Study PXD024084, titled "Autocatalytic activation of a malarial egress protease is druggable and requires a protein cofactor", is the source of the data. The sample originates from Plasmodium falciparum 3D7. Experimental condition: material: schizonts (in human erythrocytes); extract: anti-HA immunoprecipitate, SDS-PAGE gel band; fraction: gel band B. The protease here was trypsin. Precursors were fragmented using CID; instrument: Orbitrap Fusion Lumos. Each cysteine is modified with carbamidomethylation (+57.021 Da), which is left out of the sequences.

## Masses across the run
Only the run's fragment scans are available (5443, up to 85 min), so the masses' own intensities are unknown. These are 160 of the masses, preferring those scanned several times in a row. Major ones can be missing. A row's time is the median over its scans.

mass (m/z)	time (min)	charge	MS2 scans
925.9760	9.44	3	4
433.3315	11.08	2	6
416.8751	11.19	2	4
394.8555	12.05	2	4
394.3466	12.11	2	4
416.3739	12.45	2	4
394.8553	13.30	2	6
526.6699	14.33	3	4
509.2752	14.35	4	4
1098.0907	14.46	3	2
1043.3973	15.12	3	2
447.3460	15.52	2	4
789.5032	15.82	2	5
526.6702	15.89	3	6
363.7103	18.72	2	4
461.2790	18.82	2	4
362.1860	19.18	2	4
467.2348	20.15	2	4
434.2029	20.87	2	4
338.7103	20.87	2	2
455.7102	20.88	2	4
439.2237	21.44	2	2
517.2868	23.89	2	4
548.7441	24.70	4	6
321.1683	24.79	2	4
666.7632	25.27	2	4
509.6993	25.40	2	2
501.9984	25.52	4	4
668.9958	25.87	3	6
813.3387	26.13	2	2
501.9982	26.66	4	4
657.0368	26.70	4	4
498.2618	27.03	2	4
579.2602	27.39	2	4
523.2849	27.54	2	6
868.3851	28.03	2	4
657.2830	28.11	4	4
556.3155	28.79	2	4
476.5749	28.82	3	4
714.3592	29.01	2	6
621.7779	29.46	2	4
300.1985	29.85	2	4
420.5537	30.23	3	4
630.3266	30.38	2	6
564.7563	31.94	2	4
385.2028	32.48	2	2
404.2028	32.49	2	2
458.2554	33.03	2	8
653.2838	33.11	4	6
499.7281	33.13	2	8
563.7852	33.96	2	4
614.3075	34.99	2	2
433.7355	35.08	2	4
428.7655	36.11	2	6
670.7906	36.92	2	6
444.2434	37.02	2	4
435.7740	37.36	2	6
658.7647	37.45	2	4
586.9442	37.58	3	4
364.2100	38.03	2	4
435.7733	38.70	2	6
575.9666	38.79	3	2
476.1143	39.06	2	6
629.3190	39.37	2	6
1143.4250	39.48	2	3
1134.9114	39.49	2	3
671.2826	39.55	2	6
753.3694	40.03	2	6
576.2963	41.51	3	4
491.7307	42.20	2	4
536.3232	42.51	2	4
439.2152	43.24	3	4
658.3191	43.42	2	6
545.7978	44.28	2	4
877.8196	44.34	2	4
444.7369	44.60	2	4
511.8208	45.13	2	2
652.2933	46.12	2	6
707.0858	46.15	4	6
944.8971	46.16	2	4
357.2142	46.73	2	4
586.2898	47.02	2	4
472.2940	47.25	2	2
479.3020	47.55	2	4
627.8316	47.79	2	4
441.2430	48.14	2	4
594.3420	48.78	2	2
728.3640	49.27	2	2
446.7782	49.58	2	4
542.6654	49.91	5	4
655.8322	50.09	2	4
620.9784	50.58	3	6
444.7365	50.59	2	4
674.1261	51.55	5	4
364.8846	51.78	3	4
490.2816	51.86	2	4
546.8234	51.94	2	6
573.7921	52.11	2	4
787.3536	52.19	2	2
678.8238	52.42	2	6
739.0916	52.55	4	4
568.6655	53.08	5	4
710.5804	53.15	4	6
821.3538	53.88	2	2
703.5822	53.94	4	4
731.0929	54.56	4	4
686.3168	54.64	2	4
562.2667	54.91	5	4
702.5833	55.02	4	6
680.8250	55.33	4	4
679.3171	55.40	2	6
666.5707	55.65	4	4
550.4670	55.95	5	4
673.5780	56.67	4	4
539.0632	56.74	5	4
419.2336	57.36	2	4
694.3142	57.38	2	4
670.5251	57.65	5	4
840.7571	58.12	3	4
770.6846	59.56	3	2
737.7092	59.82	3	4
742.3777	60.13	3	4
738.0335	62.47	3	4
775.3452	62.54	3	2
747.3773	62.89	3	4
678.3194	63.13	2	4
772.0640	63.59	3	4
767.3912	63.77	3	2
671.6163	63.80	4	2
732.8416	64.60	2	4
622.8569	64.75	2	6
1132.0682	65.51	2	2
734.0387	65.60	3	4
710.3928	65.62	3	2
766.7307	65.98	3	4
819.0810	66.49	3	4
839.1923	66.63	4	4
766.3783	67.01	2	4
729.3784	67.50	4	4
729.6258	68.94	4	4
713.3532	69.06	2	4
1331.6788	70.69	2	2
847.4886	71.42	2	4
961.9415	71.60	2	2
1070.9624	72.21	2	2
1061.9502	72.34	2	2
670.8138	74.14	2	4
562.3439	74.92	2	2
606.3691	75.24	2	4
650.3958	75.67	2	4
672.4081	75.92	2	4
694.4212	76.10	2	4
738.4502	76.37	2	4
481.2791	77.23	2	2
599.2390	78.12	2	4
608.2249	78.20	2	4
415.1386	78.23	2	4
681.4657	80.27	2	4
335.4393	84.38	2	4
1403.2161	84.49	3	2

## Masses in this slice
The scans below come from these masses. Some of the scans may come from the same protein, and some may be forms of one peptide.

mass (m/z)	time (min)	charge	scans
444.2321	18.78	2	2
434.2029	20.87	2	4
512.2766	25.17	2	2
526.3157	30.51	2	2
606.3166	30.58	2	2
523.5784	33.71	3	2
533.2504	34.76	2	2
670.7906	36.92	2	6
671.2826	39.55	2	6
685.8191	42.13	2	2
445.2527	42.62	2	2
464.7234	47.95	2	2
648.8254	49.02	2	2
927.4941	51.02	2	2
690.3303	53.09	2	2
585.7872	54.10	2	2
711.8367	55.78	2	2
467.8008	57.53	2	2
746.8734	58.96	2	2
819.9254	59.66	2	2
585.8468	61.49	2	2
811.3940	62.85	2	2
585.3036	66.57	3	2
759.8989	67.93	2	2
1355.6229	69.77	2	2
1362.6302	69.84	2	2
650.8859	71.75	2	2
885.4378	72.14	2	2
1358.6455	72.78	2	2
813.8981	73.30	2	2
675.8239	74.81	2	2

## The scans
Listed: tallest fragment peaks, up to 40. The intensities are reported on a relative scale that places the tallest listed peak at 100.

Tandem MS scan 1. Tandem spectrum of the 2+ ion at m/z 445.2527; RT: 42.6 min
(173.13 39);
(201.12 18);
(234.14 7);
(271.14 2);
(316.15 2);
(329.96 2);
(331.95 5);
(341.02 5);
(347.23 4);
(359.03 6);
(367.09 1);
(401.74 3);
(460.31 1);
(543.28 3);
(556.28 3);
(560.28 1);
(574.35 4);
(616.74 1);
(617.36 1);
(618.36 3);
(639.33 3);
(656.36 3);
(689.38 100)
Proposed peptide: SIDNILSK (confidence 0.99)
Source protein: Serine-repeat antigen protein 6 (SERA6, Q9TY96)
Labelled peaks: a2 173.13; b2 201.12; y2 234.14; b3 316.15; y3 347.23; y7^2 401.74; y4 460.31; b5 543.28; y5 574.35; b6-NH3 639.33; b6 656.36; y6 689.38

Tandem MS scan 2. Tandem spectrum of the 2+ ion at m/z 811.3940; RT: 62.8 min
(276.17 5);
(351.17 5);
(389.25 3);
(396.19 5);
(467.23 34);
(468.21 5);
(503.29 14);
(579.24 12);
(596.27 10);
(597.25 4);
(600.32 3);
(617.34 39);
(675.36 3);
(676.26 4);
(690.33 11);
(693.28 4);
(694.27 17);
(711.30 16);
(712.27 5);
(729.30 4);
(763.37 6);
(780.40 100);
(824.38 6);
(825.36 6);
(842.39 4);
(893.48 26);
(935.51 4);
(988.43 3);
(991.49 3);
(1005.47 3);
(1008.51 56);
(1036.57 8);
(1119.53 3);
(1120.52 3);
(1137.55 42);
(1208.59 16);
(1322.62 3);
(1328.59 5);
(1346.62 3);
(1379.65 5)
Proposed peptide: ELGNAEDIYNNLTR (confidence 0.99)
Source protein: Serine-repeat antigen protein 6 (SERA6, Q9TY96)
Labelled peaks: y2 276.17; y3 389.25; b4-H2O 396.19; b5-H2O 467.23; b5-NH3 468.21; y4 503.29; b6-H2O 596.27; b6-NH3 597.25; y5 617.34; y12^2 690.33; b7-H2O 711.30; b7-NH3 712.27; b7 729.30; y6-NH3 763.37; y6 780.40; b8-H2O 824.38; b8-NH3 825.36; b8 842.39; y7 893.48; b9-NH3 988.43; y8-NH3 991.49; y8 1008.51; y9 1137.55; y10 1208.59; y11 1322.62; b12 1346.62; y12 1379.65

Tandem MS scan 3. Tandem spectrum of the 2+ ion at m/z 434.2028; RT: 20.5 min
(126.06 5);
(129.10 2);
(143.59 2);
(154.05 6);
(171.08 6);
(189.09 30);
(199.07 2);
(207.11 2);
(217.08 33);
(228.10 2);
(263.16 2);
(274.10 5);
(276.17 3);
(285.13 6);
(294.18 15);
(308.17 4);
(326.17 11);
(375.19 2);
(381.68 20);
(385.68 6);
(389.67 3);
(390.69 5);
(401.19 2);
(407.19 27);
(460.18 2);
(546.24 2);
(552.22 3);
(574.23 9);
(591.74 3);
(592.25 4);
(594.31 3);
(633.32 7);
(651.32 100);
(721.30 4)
Proposed peptide: SEGYHFK (confidence 0.98)
Source protein: Serine-repeat antigen protein 6 (SERA6, Q9TY96)
Labelled peaks: y1-H2O 129.10; a2 189.09; b2-H2O 199.07; b2 217.08; b3 274.10; y2-H2O 276.17; int HF 285.13; y2 294.18; y5^2 326.17; y6-H2O^2 381.68; y6^2 390.69; b5 574.23; y4 594.31; y5 651.32; b6 721.30

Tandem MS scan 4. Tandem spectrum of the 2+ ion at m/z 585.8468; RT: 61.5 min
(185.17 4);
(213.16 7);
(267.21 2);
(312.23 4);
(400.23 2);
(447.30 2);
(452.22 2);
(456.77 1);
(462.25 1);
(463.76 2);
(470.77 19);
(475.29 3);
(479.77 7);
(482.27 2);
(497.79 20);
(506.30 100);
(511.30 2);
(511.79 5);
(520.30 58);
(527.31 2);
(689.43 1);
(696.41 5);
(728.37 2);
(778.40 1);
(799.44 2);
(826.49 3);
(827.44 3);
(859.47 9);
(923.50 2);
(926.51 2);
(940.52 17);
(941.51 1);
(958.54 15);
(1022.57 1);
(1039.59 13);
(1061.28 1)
Proposed peptide: LVVYITHNVL (confidence 0.99)
Source protein: Serine-repeat antigen protein 6 (SERA6, Q9TY96)
Labelled peaks: a2 185.17; b2 213.16; b3 312.23; a4 447.30; int THNV 452.22; b8-NH3^2 462.25; b8^2 470.77; b4 475.29; y8^2 479.77; y4 482.27; b9-H2O^2 511.30; b9-NH3^2 511.79; b9^2 520.30; y6 696.41; b7 826.49; y7 859.47; b8-NH3 923.50; b8 940.52; y8-NH3 941.51; y8 958.54; b9-NH3 1022.57; b9 1039.59

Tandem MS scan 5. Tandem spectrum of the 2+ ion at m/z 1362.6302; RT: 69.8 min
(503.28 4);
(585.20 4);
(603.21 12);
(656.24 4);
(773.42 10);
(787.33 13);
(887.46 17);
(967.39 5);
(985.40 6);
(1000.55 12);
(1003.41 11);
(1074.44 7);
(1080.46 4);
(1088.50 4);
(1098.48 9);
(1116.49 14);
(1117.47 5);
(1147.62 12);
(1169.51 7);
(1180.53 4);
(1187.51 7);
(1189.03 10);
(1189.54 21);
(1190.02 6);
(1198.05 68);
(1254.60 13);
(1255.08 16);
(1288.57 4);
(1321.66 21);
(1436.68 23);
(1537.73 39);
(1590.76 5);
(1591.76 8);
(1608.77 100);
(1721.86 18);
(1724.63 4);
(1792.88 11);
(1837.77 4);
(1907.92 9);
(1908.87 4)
Proposed peptide: unassigned

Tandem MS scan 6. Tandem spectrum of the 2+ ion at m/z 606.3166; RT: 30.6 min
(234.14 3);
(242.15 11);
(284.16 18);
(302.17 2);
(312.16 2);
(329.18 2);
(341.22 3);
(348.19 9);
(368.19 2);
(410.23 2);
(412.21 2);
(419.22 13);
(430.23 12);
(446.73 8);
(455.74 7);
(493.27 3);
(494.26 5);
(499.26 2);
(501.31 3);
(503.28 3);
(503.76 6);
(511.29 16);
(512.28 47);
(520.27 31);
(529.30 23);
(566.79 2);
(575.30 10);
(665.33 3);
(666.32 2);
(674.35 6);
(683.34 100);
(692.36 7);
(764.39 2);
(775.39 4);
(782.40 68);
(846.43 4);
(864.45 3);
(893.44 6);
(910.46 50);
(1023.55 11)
Proposed peptide: TSIQVYTANSK (confidence 0.99)
Source protein: Serine-repeat antigen protein 6 (SERA6, Q9TY96)
Labelled peaks: y2 234.14; int IQ 242.15; b3-H2O 284.16; b3 302.17; int SIQ 329.18; int IQV 341.22; y3 348.19; y4 419.22; b4 430.23; y8-H2O^2 446.73; y8^2 455.74; a5 501.31; y9-H2O^2 503.28; y9-NH3^2 503.76; b5-H2O 511.29; y9^2 512.28; y5 520.27; b5 529.30; y6-H2O 665.33; b6-H2O 674.35; y6 683.34; b6 692.36; y7-H2O 764.39; b7-H2O 775.39; y7 782.40; b8-H2O 846.43; b8 864.45; y8-NH3 893.44; y8 910.46; y9 1023.55

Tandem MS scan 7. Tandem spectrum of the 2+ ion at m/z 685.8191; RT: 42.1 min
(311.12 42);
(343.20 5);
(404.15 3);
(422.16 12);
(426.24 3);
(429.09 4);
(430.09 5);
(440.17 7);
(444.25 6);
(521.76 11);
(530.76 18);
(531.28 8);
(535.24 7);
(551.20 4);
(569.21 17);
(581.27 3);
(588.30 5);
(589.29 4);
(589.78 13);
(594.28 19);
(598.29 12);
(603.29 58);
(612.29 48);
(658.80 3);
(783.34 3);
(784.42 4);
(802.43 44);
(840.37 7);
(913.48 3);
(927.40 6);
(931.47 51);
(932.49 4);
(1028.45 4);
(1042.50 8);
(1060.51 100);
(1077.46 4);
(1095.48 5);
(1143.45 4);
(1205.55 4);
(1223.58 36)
Proposed peptide: KVDTSGTLEEYE (confidence 0.99)
Source protein: Serine-repeat antigen protein 6 (SERA6, Q9TY96)
Labelled peaks: y2 311.12; b3 343.20; y3-H2O 422.16; b4-H2O 426.24; y3 440.17; b4 444.25; b10-H2O^2 521.76; b10^2 530.76; b5 531.28; int LEEY 535.24; y4-H2O 551.20; y4 569.21; b6 588.30; b11-H2O^2 603.29; b11^2 612.29; y6 783.34; b8-H2O 784.42; b8 802.43; y7 840.37; b9-H2O 913.48; y8 927.40; b9 931.47; y9 1028.45; b10-H2O 1042.50; b10 1060.51; y10 1143.45; b11-H2O 1205.55; b11 1223.58

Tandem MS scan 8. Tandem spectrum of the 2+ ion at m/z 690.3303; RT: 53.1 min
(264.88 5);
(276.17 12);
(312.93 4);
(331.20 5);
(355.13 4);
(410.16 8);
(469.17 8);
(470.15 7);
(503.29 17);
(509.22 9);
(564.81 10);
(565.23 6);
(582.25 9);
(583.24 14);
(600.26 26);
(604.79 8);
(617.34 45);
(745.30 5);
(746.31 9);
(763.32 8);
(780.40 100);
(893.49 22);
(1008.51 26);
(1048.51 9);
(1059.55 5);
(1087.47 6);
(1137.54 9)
Against scan 2, this peptide measures about 242.13 Da lighter. Shared peaks include scan 2's y2, y4, y5, y6, y7, y8 and y9. Moved by the same mass: scan 2's b8 to 600.26 (b6 here).
Proposed peptide: GNAEDIYNNLTR (confidence 0.99)
Source protein: Serine-repeat antigen protein 6 (SERA6, Q9TY96)
Labelled peaks: y2 276.17; b4-NH3 355.13; b5-H2O 469.17; b5-NH3 470.15; y4 503.29; b6-H2O 582.25; b6-NH3 583.24; b6 600.26; y10^2 604.79; y5 617.34; b7-H2O 745.30; b7-NH3 746.31; b7 763.32; y6 780.40; y7 893.49; y8 1008.51; b10-NH3 1087.47; y9 1137.54

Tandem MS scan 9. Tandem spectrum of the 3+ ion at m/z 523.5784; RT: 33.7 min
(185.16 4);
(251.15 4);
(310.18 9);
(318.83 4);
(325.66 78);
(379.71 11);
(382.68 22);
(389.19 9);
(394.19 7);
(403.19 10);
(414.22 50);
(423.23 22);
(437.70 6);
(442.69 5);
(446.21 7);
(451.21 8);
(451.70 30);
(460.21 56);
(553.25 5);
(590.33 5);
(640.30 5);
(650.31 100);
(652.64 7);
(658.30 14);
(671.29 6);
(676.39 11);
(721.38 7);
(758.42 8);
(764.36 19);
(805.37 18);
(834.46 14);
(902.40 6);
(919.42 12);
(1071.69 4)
Proposed peptide: VKAQ(+0.98)DDFNPNEYK (confidence 0.90)
Source protein: Serine-repeat antigen protein 6 (SERA6, Q9TY96)
Labelled peaks: y2 310.18; y5^2 325.66; y6^2 382.68; b7-H2O^2 394.19; b7^2 403.19; b8-H2O^2 451.21; b8-NH3^2 451.70; b8^2 460.21; b6-H2O 640.30; y5 650.31; b6 658.30; y11^2 671.29; y6 764.36; b7 805.37; b8-NH3 902.40; b8 919.42

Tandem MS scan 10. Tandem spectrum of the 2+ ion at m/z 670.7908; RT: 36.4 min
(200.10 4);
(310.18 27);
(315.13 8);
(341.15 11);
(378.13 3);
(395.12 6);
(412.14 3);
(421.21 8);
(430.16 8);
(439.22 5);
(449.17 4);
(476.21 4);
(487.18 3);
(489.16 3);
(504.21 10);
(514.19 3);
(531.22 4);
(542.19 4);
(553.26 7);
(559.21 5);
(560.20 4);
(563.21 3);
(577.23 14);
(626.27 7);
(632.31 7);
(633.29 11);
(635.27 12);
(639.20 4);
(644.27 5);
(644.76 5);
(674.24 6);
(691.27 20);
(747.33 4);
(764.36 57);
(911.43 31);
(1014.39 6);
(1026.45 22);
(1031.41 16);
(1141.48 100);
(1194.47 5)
Relative to scan 9, the neutral mass is about 228.15 Da lighter. Recurring here: that scan's y2 and y6. Moved by the same mass: that scan's b6 to 430.16 (b4 here), b7 to 577.23 (b5 here), b8 to 691.27 (b6 here).
Proposed peptide: AQDDFNPNEYK (confidence 0.99)
Source protein: Serine-repeat antigen protein 6 (SERA6, Q9TY96)
Labelled peaks: b2 200.10; y2 310.18; b3 315.13; int PNE 341.15; int DDF 378.13; b4-H2O 412.14; y3-H2O 421.21; b4 430.16; y3 439.22; int PNEY 504.21; y4 553.26; b5-H2O 559.21; b5-NH3 560.20; b5 577.23; y10-H2O^2 626.27; y5-H2O 632.31; y5-NH3 633.29; y10^2 635.27; b6-NH3 674.24; b6 691.27; y6-NH3 747.33; y6 764.36; y7 911.43; b9-NH3 1014.39; y8 1026.45; b9 1031.41; y9 1141.48; b10 1194.47

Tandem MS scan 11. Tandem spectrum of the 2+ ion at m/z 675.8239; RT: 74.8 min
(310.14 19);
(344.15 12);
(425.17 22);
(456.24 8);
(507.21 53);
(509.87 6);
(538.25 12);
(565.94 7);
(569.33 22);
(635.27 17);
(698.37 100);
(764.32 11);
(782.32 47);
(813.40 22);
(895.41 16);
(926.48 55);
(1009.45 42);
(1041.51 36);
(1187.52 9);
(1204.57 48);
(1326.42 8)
Proposed peptide: DLINLEDLDYQ (confidence 0.99)
Source protein: Serine-repeat antigen protein 6 (SERA6, Q9TY96)
Labelled peaks: y2 310.14; int DLD 344.15; y3 425.17; b4 456.24; int DLDY 507.21; y4 538.25; b5 569.33; y5-H2O 635.27; b6 698.37; y6-H2O 764.32; y6 782.32; b7 813.40; y7 895.41; b8 926.48; y8 1009.45; b9 1041.51; b10 1204.57

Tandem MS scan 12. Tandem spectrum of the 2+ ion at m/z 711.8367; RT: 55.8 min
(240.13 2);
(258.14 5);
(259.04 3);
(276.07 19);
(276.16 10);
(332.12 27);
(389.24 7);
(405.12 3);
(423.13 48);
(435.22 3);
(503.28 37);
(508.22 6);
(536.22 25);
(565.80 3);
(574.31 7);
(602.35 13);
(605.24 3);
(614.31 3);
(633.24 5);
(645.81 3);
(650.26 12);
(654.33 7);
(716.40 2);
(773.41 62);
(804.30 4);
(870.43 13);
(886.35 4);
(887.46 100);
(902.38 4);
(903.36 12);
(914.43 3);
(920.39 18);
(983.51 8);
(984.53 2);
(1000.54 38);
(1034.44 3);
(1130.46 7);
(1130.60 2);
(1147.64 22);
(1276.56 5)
Proposed peptide: DCFLNGNVNIEK (confidence 0.99)
Source protein: Serine-repeat antigen protein 6 (SERA6, Q9TY96)
Labelled peaks: y2-H2O 258.14; b2 276.07; y2 276.16; y3 389.24; b3-H2O 405.12; b3 423.13; y4 503.28; a4 508.22; b4 536.22; y10-NH3^2 565.80; y10^2 574.31; y5 602.35; b5-NH3 633.24; y11-NH3^2 645.81; b5 650.26; y11^2 654.33; y6 716.40; y7 773.41; b7-NH3 804.30; y8-NH3 870.43; y8 887.46; b8-H2O 902.38; b8-NH3 903.36; b8 920.39; y9-NH3 983.51; y9 1000.54; b9 1034.44; b11 1276.56

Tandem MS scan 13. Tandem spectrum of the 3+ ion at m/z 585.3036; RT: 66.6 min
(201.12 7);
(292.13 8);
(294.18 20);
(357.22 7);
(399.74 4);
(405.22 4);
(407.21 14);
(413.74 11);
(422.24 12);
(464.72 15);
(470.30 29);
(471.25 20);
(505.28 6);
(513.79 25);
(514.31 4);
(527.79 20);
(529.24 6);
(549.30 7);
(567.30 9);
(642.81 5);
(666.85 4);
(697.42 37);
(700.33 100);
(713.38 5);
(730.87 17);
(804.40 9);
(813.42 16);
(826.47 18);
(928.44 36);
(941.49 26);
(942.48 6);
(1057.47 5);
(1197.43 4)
Proposed peptide: KDLINLEDLDYQFK (confidence 0.99)
Source protein: Serine-repeat antigen protein 6 (SERA6, Q9TY96)
Labelled peaks: int YQ 292.13; y2 294.18; b3 357.22; y3-NH3 405.22; y6^2 407.21; b7^2 413.74; y3 422.24; y7^2 464.72; b4 470.30; b8^2 471.25; b9^2 527.79; y8^2 529.24; y4-H2O 567.30; y10^2 642.81; b11^2 666.85; b6 697.42; y5 700.33; b12^2 730.87; b13^2 804.40; y6 813.42; b7 826.47; y7 928.44; b8 941.49; y8 1057.47

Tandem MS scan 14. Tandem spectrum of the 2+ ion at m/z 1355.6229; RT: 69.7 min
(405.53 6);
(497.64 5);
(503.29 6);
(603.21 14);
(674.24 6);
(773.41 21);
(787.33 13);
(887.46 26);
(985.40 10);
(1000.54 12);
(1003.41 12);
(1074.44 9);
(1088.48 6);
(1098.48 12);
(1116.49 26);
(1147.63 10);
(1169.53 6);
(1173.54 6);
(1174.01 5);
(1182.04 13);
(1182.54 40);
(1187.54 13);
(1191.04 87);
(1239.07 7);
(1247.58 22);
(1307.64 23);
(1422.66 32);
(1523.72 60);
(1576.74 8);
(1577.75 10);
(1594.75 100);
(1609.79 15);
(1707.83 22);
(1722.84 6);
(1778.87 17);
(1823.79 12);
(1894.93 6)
Proposed peptide: none found

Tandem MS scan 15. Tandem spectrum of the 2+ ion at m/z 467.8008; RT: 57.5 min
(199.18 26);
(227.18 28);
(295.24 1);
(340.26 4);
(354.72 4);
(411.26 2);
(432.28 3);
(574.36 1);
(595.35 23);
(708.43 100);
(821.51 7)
Proposed peptide: ILIYALTK (confidence 0.98)
Source protein: Serine-repeat antigen protein 6 (SERA6, Q9TY96)
Labelled peaks: a2 199.18; b2 227.18; b3 340.26; y6^2 354.72; y7^2 411.26; y4 432.28; b5 574.36; y5 595.35; y6 708.43; y7 821.51

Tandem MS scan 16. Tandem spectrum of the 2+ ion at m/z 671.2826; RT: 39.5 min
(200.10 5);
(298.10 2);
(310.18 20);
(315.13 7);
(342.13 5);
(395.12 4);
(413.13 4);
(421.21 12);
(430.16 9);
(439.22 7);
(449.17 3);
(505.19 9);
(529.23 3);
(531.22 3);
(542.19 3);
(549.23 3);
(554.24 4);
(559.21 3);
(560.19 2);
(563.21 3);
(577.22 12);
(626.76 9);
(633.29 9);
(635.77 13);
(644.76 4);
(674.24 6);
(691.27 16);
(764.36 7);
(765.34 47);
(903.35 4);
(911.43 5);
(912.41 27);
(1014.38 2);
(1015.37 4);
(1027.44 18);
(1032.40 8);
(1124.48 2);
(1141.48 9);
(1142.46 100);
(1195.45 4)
Against scan 10, this peptide measures about 0.98 Da heavier. Shared peaks include scan 10's b2, b3, b4, b5, b6, y2 and y3. Moved by the same mass: scan 10's b9 to 1032.40, b10 to 1195.45, y4 to 554.24, y6 to 765.34, y7 to 912.41.
Proposed peptide: AQDDFNPN(+0.98)EYK (confidence 0.98)
Source protein: Serine-repeat antigen protein 6 (SERA6, Q9TY96)
Labelled peaks: b2 200.10; b3-NH3 298.10; y2 310.18; b3 315.13; int PN(+0.98)E 342.13; b4-NH3 413.13; y3-H2O 421.21; b4 430.16; y3 439.22; int PN(+0.98)EY 505.19; a5 549.23; y4 554.24; b5-H2O 559.21; b5 577.22; y10-H2O^2 626.76; y5-H2O 633.29; y10^2 635.77; b6-NH3 674.24; b6 691.27; y6 765.34; b8 903.35; y7 912.41; b9-H2O 1014.38; b9-NH3 1015.37; y8 1027.44; b9 1032.40; y9 1142.46; b10 1195.45

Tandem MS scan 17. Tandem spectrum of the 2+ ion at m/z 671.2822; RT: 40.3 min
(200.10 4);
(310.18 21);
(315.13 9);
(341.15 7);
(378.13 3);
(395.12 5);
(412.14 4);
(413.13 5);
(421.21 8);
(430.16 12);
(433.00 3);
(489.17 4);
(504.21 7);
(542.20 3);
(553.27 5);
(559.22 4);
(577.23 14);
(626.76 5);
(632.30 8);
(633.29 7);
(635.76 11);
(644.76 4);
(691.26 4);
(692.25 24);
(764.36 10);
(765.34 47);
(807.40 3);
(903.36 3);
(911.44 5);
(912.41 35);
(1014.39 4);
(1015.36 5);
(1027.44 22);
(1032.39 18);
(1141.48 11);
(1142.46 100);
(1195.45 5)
Same precursor as scan 16. A modification may sit on another residue here, which would move the fragments between the two sites. Recurring here: that scan's b9, b10, y2, y6, y7, y8, y9 and y10^2.
Proposed peptide: AQDDFN(+0.98)PNEYK (confidence 0.98)
Source protein: Serine-repeat antigen protein 6 (SERA6, Q9TY96)
Labelled peaks: b2 200.10; y2 310.18; b3 315.13; int PNE 341.15; int DDF 378.13; b4-H2O 412.14; b4-NH3 413.13; y3-H2O 421.21; b4 430.16; int PNEY 504.21; y4 553.27; b5-H2O 559.22; b5 577.23; y10-H2O^2 626.76; y5-H2O 632.30; y5-NH3 633.29; y10^2 635.76; b6 692.25; y6 765.34; b8 903.36; y7 912.41; b9-H2O 1014.39; b9-NH3 1015.36; y8 1027.44; b9 1032.39; y9 1142.46; b10 1195.45

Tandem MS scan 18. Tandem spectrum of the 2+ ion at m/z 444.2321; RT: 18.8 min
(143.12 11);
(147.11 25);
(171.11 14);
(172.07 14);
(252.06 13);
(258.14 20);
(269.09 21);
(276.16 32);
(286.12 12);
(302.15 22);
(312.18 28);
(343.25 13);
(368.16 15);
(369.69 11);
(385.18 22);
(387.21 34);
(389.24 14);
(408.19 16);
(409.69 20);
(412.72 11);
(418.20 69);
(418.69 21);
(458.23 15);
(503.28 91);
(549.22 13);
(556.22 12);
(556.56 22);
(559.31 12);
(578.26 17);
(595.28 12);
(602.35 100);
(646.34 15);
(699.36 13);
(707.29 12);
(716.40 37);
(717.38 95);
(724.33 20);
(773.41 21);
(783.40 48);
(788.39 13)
Compared with scan 12, the neutral mass is about 535.21 Da lighter. The peaks in common include that scan's y2, y3, y4, y5, y6 and y7. Shifted by that mass: that scan's b8 to 385.18 (b4 here).
Proposed peptide: NGNVNIEK (confidence 0.99)
Source protein: Serine-repeat antigen protein 6 (SERA6, Q9TY96)
Labelled peaks: y1 147.11; b2 172.07; y2-H2O 258.14; b3-NH3 269.09; y2 276.16; b3 286.12; b4-NH3 368.16; b4 385.18; y7^2 387.21; y3 389.24; y4 503.28; b6-NH3 595.28; y5 602.35; y6-NH3 699.36; y6 716.40; b7-NH3 724.33; y7 773.41

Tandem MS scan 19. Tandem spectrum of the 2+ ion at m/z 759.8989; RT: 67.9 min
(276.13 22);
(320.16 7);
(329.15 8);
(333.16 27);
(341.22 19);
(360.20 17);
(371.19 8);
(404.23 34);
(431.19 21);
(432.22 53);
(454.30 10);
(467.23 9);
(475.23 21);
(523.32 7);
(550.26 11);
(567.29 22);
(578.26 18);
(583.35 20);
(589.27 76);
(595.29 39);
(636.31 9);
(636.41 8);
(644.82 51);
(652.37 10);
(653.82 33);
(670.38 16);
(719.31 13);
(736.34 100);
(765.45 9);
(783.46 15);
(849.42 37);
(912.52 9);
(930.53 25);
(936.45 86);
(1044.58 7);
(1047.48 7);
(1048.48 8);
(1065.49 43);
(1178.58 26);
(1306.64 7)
Proposed peptide: VIQLESLFNDNAR (confidence 0.99)
Source protein: Serine-repeat antigen protein 6 (SERA6, Q9TY96)
Labelled peaks: b3 341.22; y3 360.20; int QLE 371.19; b4 454.30; y4 475.23; b5 583.35; y5 589.27; y11-H2O^2 644.82; b6-H2O 652.37; y11^2 653.82; b6 670.38; y6-NH3 719.31; y6 736.34; b7-H2O 765.45; b7 783.46; y7 849.42; b8-H2O 912.52; b8 930.53; y8 936.45; b9 1044.58; y9-H2O 1047.48; y9-H2O iso1 1048.48; y9 1065.49; y10 1178.58; y11 1306.64

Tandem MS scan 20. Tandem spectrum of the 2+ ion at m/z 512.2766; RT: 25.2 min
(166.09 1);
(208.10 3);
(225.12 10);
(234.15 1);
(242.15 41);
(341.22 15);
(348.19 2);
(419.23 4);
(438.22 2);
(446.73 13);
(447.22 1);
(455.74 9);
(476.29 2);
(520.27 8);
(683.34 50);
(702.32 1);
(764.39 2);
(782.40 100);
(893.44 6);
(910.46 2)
Against scan 6, this peptide measures about 188.08 Da lighter. The peaks in common include scan 6's y2, y3, y4, y5, y6, y7, y8 and y8^2. Shifted by that mass: that scan's b4 to 242.15 (b2 here), b5 to 341.22 (b3 here).
Proposed peptide: IQVYTANSK (confidence 0.99)
Source protein: Serine-repeat antigen protein 6 (SERA6, Q9TY96)
Labelled peaks: b2-NH3 225.12; y2 234.15; b2 242.15; b3 341.22; y3 348.19; y4 419.23; y8-H2O^2 446.73; y8-NH3^2 447.22; y8^2 455.74; y5 520.27; y6 683.34; y7-H2O 764.39; y7 782.40; y8-NH3 893.44; y8 910.46

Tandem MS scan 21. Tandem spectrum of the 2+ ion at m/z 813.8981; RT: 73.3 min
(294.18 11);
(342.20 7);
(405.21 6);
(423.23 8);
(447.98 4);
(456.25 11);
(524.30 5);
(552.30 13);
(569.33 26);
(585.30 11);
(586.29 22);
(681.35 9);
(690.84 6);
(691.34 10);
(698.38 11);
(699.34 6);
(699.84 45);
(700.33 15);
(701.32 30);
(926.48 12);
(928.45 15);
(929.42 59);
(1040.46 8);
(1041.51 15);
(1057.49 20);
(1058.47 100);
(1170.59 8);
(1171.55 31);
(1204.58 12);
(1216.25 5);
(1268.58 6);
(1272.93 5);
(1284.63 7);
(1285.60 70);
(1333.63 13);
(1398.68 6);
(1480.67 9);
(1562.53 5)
Against scan 11, this peptide measures about 276.15 Da heavier. Shared peaks include that scan's b4, b5, b6, b8, b9 and b10. Moved by the same mass: scan 11's y2 to 586.29 (y4 here), y3 to 701.32 (y5 here), y6 to 1058.47 (y8 here), y7 to 1171.55 (y9 here), y8 to 1285.60 (y10 here).
Proposed peptide: DLINLEDLDYQ(+0.98)FK (confidence 0.98)
Source protein: Serine-repeat antigen protein 6 (SERA6, Q9TY96)
Labelled peaks: y2 294.18; b3 342.20; y3-H2O 405.21; y3 423.23; b4 456.25; b5-NH3 552.30; b5 569.33; y4 586.29; b6-NH3 681.35; y11-H2O^2 690.84; y11-NH3^2 691.34; b6 698.38; y11^2 699.84; y5 701.32; b8 926.48; y7 929.42; y8-H2O 1040.46; b9 1041.51; y8 1058.47; y9 1171.55; b10 1204.58; y10-NH3 1268.58; y10 1285.60; y11 1398.68; b12 1480.67

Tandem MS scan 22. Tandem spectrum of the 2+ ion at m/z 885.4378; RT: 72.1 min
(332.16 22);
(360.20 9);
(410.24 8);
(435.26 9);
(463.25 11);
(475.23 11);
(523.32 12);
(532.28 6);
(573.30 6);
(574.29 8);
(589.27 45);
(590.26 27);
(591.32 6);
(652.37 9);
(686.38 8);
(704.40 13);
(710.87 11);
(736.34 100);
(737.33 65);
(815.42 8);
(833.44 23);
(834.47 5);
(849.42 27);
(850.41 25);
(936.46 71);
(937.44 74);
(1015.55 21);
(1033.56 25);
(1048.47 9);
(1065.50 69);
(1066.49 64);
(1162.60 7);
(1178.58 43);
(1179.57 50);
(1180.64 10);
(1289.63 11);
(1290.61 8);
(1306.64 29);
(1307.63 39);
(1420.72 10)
Proposed peptide: YSVIQLESLFN(+0.98)DNAR (confidence 0.95)
Source protein: Serine-repeat antigen protein 6 (SERA6, Q9TY96)
Labelled peaks: b3-H2O 332.16; y3 360.20; a4 435.26; b4 463.25; y4 475.23; b5-H2O 573.30; b5-NH3 574.29; y5 590.26; b5 591.32; b6-H2O 686.38; b6 704.40; y12^2 710.87; y6 737.33; b7-H2O 815.42; b7 833.44; y7 850.41; y8 937.44; b9-H2O 1015.55; b9 1033.56; y9-H2O 1048.47; y9 1066.49; y10 1179.57; b10 1180.64; y11-H2O 1289.63; y11-NH3 1290.61; y11 1307.63; y12 1420.72

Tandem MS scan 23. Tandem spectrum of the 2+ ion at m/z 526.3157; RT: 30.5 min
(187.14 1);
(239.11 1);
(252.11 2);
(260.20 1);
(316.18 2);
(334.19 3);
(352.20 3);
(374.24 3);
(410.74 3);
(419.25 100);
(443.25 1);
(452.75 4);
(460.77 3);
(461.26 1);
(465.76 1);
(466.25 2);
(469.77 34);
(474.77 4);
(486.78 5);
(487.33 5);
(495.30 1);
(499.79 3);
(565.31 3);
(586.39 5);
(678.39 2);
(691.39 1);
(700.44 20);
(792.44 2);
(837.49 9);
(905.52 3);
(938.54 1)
Proposed peptide: ITHNVLNLK (confidence 0.99)
Source protein: Serine-repeat antigen protein 6 (SERA6, Q9TY96)
Labelled peaks: a2 187.14; int TH 239.11; int HN 252.11; y2 260.20; b3-H2O 334.19; b3 352.20; y3 374.24; y7-NH3^2 410.74; y7^2 419.25; y8-H2O^2 460.77; y8-NH3^2 461.26; y8^2 469.77; y4 487.33; b5 565.31; y5 586.39; b6 678.39; y6 700.44; b7 792.44; y7 837.49; b8 905.52; y8 938.54

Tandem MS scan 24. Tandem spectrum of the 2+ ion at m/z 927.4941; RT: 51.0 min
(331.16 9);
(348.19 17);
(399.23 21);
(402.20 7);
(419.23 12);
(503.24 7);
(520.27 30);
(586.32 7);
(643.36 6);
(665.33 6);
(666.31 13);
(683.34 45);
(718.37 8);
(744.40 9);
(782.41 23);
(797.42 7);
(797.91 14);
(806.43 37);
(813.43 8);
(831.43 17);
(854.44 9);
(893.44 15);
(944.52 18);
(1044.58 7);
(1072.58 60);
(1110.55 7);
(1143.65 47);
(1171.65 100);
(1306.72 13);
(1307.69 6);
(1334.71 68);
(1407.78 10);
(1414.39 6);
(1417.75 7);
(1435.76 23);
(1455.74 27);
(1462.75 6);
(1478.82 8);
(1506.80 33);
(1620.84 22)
Relative to scan 6, this peptide measures about 642.36 Da heavier. Shared peaks include scan 6's y3, y4, y5, y6 and y7. Shifted by that mass: that scan's b3 to 944.52 (b8 here), b4 to 1072.58 (b9 here), b5 to 1171.65 (b10 here), b6 to 1334.71 (b11 here), b8 to 1506.80 (b13 here).
Proposed peptide: LERPFTSIQVYTANSK (confidence 0.99)
Source protein: Serine-repeat antigen protein 6 (SERA6, Q9TY96)
Labelled peaks: y3-NH3 331.16; y3 348.19; b3 399.23; y4-NH3 402.20; y4 419.23; y5-NH3 503.24; y5 520.27; b10^2 586.32; b5 643.36; y6-H2O 665.33; y6-NH3 666.31; y6 683.34; b12^2 718.37; b6 744.40; y7 782.41; y14-H2O^2 797.42; y14-NH3^2 797.91; y14^2 806.43; b7-H2O 813.43; b7 831.43; b15^2 854.44; y8-NH3 893.44; b8 944.52; a9 1044.58; b9 1072.58; a10 1143.65; b10 1171.65; a11 1306.72; b11 1334.71; b12-H2O 1417.75; b12 1435.76; y13 1455.74; b13 1506.80; b14 1620.84

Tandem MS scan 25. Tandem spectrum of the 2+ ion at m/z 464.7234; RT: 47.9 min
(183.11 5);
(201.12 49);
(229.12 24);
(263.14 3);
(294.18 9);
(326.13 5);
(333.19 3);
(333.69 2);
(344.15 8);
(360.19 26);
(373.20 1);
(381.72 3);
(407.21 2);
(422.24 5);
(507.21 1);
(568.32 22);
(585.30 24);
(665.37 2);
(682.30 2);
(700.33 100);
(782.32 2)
Against scan 13, this peptide measures about 825.46 Da lighter. Recurring here: that scan's y2, y3, y5 and y6^2.
Proposed peptide: DLDYQFK (confidence 0.99)
Source protein: Serine-repeat antigen protein 6 (SERA6, Q9TY96)
Labelled peaks: a2 201.12; b2 229.12; y2 294.18; b3-H2O 326.13; b3 344.15; y6^2 407.21; y3 422.24; b4 507.21; y4 585.30; y5 700.33

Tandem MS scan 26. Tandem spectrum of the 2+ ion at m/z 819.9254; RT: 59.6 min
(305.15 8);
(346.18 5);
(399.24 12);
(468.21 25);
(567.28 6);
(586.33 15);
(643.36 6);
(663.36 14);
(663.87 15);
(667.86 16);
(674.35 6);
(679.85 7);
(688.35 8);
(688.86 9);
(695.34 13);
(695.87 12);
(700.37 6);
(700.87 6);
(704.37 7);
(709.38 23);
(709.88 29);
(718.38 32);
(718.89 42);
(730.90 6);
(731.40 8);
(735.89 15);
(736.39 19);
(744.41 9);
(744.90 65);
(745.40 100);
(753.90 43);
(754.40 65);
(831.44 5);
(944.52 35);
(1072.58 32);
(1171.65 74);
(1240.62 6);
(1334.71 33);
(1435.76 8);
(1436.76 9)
Compared with scan 24, this peptide measures about 215.14 Da lighter. Recurring here: that scan's b7, b8, b9, b10, b10^2, b11, b12 and b12^2. Shifted by that mass: scan 24's y6 to 468.21 (y4 here), y7 to 567.28 (y5 here), y13 to 1240.62 (y11 here).
Proposed peptide: LERPFTSIQVYTAN (confidence 0.99)
Source protein: Serine-repeat antigen protein 6 (SERA6, Q9TY96)
Labelled peaks: y3 305.15; int PFT 346.18; b3 399.24; y4 468.21; y5 567.28; b10^2 586.33; b5 643.36; b11^2 667.86; int PFTSIQ 674.35; y6 695.34; b12-H2O^2 709.38; b12-H2O^2 iso1 709.88; b12^2 718.38; b12^2 iso1 718.89; b6 744.41; b13-H2O^2 744.90; b13-H2O^2 iso1 745.40; b13^2 753.90; b13^2 iso1 754.40; b7 831.44; b8 944.52; b9 1072.58; b10 1171.65; y11 1240.62; b11 1334.71; b12 1435.76; b12 iso1 1436.76

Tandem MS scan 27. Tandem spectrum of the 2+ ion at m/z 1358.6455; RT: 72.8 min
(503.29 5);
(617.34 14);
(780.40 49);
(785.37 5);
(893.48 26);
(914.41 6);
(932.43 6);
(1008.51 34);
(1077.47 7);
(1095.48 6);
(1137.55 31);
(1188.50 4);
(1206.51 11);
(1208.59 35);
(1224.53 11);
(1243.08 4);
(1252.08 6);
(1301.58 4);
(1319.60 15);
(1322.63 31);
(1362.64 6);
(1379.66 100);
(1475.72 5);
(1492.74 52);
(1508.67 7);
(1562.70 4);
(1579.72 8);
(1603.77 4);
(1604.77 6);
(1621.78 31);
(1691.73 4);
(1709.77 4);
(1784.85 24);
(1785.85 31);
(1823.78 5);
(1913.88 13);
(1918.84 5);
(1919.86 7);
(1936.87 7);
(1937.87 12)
Compared with scan 2, this peptide measures about 1094.50 Da heavier. Shared peaks include that scan's y5, y6, y7, y8, y9, y10, y11 and y12. Shifted by that mass: that scan's b7 to 1823.78 (b17 here), b8 to 1936.87 (b18 here).
Proposed peptide: VDTSGTLEEYELGNAEDIYNNLTR (confidence 0.90)
Source protein: Serine-repeat antigen protein 6 (SERA6, Q9TY96)
Labelled peaks: y4 503.29; y5 617.34; y6 780.40; b8-H2O 785.37; y7 893.48; b9-H2O 914.41; b9 932.43; y8 1008.51; b10-H2O 1077.47; b10 1095.48; y9 1137.55; b11-H2O 1206.51; y10 1208.59; b11 1224.53; y22-NH3^2 1243.08; b12-H2O 1319.60; y11 1322.63; y12 1379.66; y13-NH3 1475.72; y13 1492.74; b14 1508.67; b15 1579.72; y14-H2O 1603.77; y14-H2O iso1 1604.77; y14 1621.78; b16-NH3 1691.73; y15 1784.85; y15 iso1 1785.85; b17 1823.78; y16 1913.88; b18 1936.87; b18 iso1 1937.87

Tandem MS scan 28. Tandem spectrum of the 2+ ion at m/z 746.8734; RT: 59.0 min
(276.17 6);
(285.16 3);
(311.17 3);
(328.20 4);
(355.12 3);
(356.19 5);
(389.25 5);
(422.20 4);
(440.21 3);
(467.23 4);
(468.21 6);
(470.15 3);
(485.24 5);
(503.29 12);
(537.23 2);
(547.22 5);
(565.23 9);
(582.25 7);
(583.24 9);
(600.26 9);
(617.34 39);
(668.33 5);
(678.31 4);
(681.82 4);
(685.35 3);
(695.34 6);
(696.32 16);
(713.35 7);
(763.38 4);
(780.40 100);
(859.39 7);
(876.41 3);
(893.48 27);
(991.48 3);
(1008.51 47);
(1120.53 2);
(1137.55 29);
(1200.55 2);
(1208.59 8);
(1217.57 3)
Against scan 8, the neutral mass is about 113.09 Da heavier. Shared peaks include scan 8's y2, y4, y5, y6, y7, y8 and y9. Shifted by that mass: scan 8's b6 to 713.35 (b7 here), b7 to 876.41 (b8 here).
Proposed peptide: LGNAEDIYNNLTR (confidence 0.99)
Source protein: Serine-repeat antigen protein 6 (SERA6, Q9TY96)
Labelled peaks: y2 276.17; b3 285.16; a4 328.20; b4 356.19; y3 389.25; b5-H2O 467.23; b5-NH3 468.21; b5 485.24; y4 503.29; b6-H2O 582.25; b6-NH3 583.24; b6 600.26; y5 617.34; y12-NH3^2 681.82; a7 685.35; b7-H2O 695.34; b7-NH3 696.32; b7 713.35; y6-NH3 763.38; y6 780.40; b8-NH3 859.39; b8 876.41; y7 893.48; y8-NH3 991.48; y8 1008.51; y9-NH3 1120.53; y9 1137.55; b11-NH3 1200.55; y10 1208.59; b11 1217.57

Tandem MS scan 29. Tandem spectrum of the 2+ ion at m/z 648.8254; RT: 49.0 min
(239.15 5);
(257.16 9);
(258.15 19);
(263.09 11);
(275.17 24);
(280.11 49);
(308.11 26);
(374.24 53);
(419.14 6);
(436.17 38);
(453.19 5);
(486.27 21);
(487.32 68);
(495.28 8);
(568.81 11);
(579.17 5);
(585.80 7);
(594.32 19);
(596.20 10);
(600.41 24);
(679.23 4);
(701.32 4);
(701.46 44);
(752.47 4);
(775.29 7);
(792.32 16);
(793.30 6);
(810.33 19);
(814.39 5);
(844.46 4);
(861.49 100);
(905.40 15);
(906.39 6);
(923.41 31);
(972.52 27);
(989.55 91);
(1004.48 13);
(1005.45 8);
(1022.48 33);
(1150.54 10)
Proposed peptide: CFQCTLLVQK (confidence 0.99)
Source protein: Serine-repeat antigen protein 6 (SERA6, Q9TY96)
Labelled peaks: y2-H2O 257.16; y2-NH3 258.15; y2 275.17; a2 280.11; b2 308.11; y3 374.24; b3-NH3 419.14; b3 436.17; y8-H2O^2 486.27; y4 487.32; y8^2 495.28; y9^2 568.81; b4-NH3 579.17; b4 596.20; y5 600.41; y6 701.46; b6-H2O 792.32; b6-NH3 793.30; b6 810.33; y7-NH3 844.46; y7 861.49; b7-H2O 905.40; b7-NH3 906.39; b7 923.41; y8-NH3 972.52; y8 989.55; b8-H2O 1004.48; b8-NH3 1005.45; b8 1022.48; b9 1150.54

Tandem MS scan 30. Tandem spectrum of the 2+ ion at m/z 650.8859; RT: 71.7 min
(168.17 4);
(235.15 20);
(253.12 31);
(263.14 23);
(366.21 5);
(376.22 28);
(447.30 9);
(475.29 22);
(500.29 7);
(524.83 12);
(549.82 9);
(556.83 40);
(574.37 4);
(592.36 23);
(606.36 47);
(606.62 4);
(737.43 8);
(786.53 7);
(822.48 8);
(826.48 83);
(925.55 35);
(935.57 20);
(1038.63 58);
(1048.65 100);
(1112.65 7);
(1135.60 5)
Proposed peptide: VYLVPHILIYA (confidence 0.99)
Source protein: Serine-repeat antigen protein 6 (SERA6, Q9TY96)
Labelled peaks: a2 235.15; y2 253.12; b2 263.14; b3 376.22; b4 475.29; b9^2 524.83; int PHILI 574.37; b10^2 606.36; int PHILIY 737.43; b7 822.48; y7 826.48; y8 925.55; b8 935.57; y9 1038.63; b9 1048.65

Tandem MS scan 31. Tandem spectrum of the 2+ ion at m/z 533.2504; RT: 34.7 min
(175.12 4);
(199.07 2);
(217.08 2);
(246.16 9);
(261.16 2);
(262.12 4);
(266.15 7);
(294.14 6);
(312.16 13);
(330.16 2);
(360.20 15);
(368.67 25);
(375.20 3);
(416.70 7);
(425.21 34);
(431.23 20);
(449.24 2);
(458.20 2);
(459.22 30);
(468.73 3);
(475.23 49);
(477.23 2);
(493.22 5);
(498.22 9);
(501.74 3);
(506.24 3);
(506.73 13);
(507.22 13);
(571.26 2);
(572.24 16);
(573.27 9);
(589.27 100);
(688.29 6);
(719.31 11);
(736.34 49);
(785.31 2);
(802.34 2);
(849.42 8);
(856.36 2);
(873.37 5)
Relative to scan 19, the neutral mass is about 453.30 Da lighter. Shared peaks include scan 19's y3, y4, y5, y6 and y7. Moved by the same mass: scan 19's b6 to 217.08 (b2 here), b7 to 330.16 (b3 here), b8 to 477.23 (b4 here).
Proposed peptide: ESLFNDNAR (confidence 0.99)
Source protein: Serine-repeat antigen protein 6 (SERA6, Q9TY96)
Labelled peaks: y1 175.12; b2-H2O 199.07; b2 217.08; y2 246.16; int LF 261.16; int FN 262.12; b3-H2O 312.16; b3 330.16; y3 360.20; y6^2 368.67; int LFN 375.20; y7-NH3^2 416.70; y7^2 425.21; a4 449.24; y4-NH3 458.20; b4-H2O 459.22; y8^2 468.73; y4 475.23; b4 477.23; y5-H2O 571.26; y5-NH3 572.24; b5-H2O 573.27; y5 589.27; b6-H2O 688.29; y6-NH3 719.31; y6 736.34; b7-H2O 802.34; y7 849.42; b8-H2O 873.37

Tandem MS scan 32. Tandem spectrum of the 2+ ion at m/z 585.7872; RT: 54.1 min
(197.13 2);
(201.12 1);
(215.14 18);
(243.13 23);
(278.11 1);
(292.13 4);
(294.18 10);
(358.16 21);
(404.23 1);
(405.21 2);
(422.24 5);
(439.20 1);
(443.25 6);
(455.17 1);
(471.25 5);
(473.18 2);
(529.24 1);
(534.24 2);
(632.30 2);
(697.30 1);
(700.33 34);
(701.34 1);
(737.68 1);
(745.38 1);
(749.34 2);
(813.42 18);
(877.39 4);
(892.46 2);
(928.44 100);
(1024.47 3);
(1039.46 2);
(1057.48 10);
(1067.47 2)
Against scan 25, the neutral mass is about 242.13 Da heavier. Recurring here: scan 25's y2, y3 and y5. Moved by the same mass: that scan's b2 to 471.25 (b4 here), b4 to 749.34 (b6 here).
Proposed peptide: LEDLDYQFK (confidence 0.99)
Source protein: Serine-repeat antigen protein 6 (SERA6, Q9TY96)
Labelled peaks: a2 215.14; b2 243.13; int YQ 292.13; y2 294.18; b3 358.16; y3-H2O 404.23; y3-NH3 405.21; y3 422.24; int YQF 439.20; a4 443.25; b4 471.25; y8^2 529.24; y5 700.33; b6 749.34; y6 813.42; b7 877.39; y7 928.44; b8 1024.47; y8-H2O 1039.46; y8 1057.48

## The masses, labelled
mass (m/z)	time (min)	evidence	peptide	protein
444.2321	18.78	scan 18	NGNVNIEK	SERA6
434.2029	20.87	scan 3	SEGYHFK	SERA6
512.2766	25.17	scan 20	IQVYTANSK	SERA6
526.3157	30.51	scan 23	ITHNVLNLK	SERA6
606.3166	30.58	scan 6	TSIQVYTANSK	SERA6
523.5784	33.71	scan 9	VKAQ(+0.98)DDFNPNEYK	SERA6
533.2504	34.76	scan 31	ESLFNDNAR	SERA6
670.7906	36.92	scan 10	AQDDFNPNEYK	SERA6
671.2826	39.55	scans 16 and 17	AQDDFNPN(+0.98)EYK	SERA6
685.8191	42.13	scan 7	KVDTSGTLEEYE	SERA6
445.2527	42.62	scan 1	SIDNILSK	SERA6
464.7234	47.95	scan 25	DLDYQFK	SERA6
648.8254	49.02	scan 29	CFQCTLLVQK	SERA6
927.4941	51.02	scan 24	LERPFTSIQVYTANSK	SERA6
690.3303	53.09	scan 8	GNAEDIYNNLTR	SERA6
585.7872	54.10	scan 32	LEDLDYQFK	SERA6
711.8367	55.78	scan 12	DCFLNGNVNIEK	SERA6
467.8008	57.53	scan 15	ILIYALTK	SERA6
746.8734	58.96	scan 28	LGNAEDIYNNLTR	SERA6
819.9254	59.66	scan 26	LERPFTSIQVYTAN	SERA6
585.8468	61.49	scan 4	LVVYITHNVL	SERA6
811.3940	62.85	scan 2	ELGNAEDIYNNLTR	SERA6
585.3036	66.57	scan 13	KDLINLEDLDYQFK	SERA6
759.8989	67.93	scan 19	VIQLESLFNDNAR	SERA6
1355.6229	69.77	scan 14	unknown	-
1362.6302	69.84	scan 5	unknown	-
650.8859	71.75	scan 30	VYLVPHILIYA	SERA6
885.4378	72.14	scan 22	YSVIQLESLFN(+0.98)DNAR	SERA6
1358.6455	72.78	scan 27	VDTSGTLEEYELGNAEDIYNNLTR	SERA6
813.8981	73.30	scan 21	DLINLEDLDYQ(+0.98)FK	SERA6
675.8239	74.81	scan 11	DLINLEDLDYQ	SERA6

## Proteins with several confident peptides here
- Scans 1, 2, 3, 4, 6, 7, 8, 9, 10, 11, 12, 13, 15, 16, 17, 18, 19, 20, 21, 22, 23, 24, 25, 26, 27, 28, 29, 30, 31 and 32: 28 peptides of Serine-repeat antigen protein 6 (SERA6, Q9TY96). These scans cover residues 196-224, 238-257, 282-297, 322-343, 367-379, 383-390, 403-416 and 428-452 of its 1031 residues.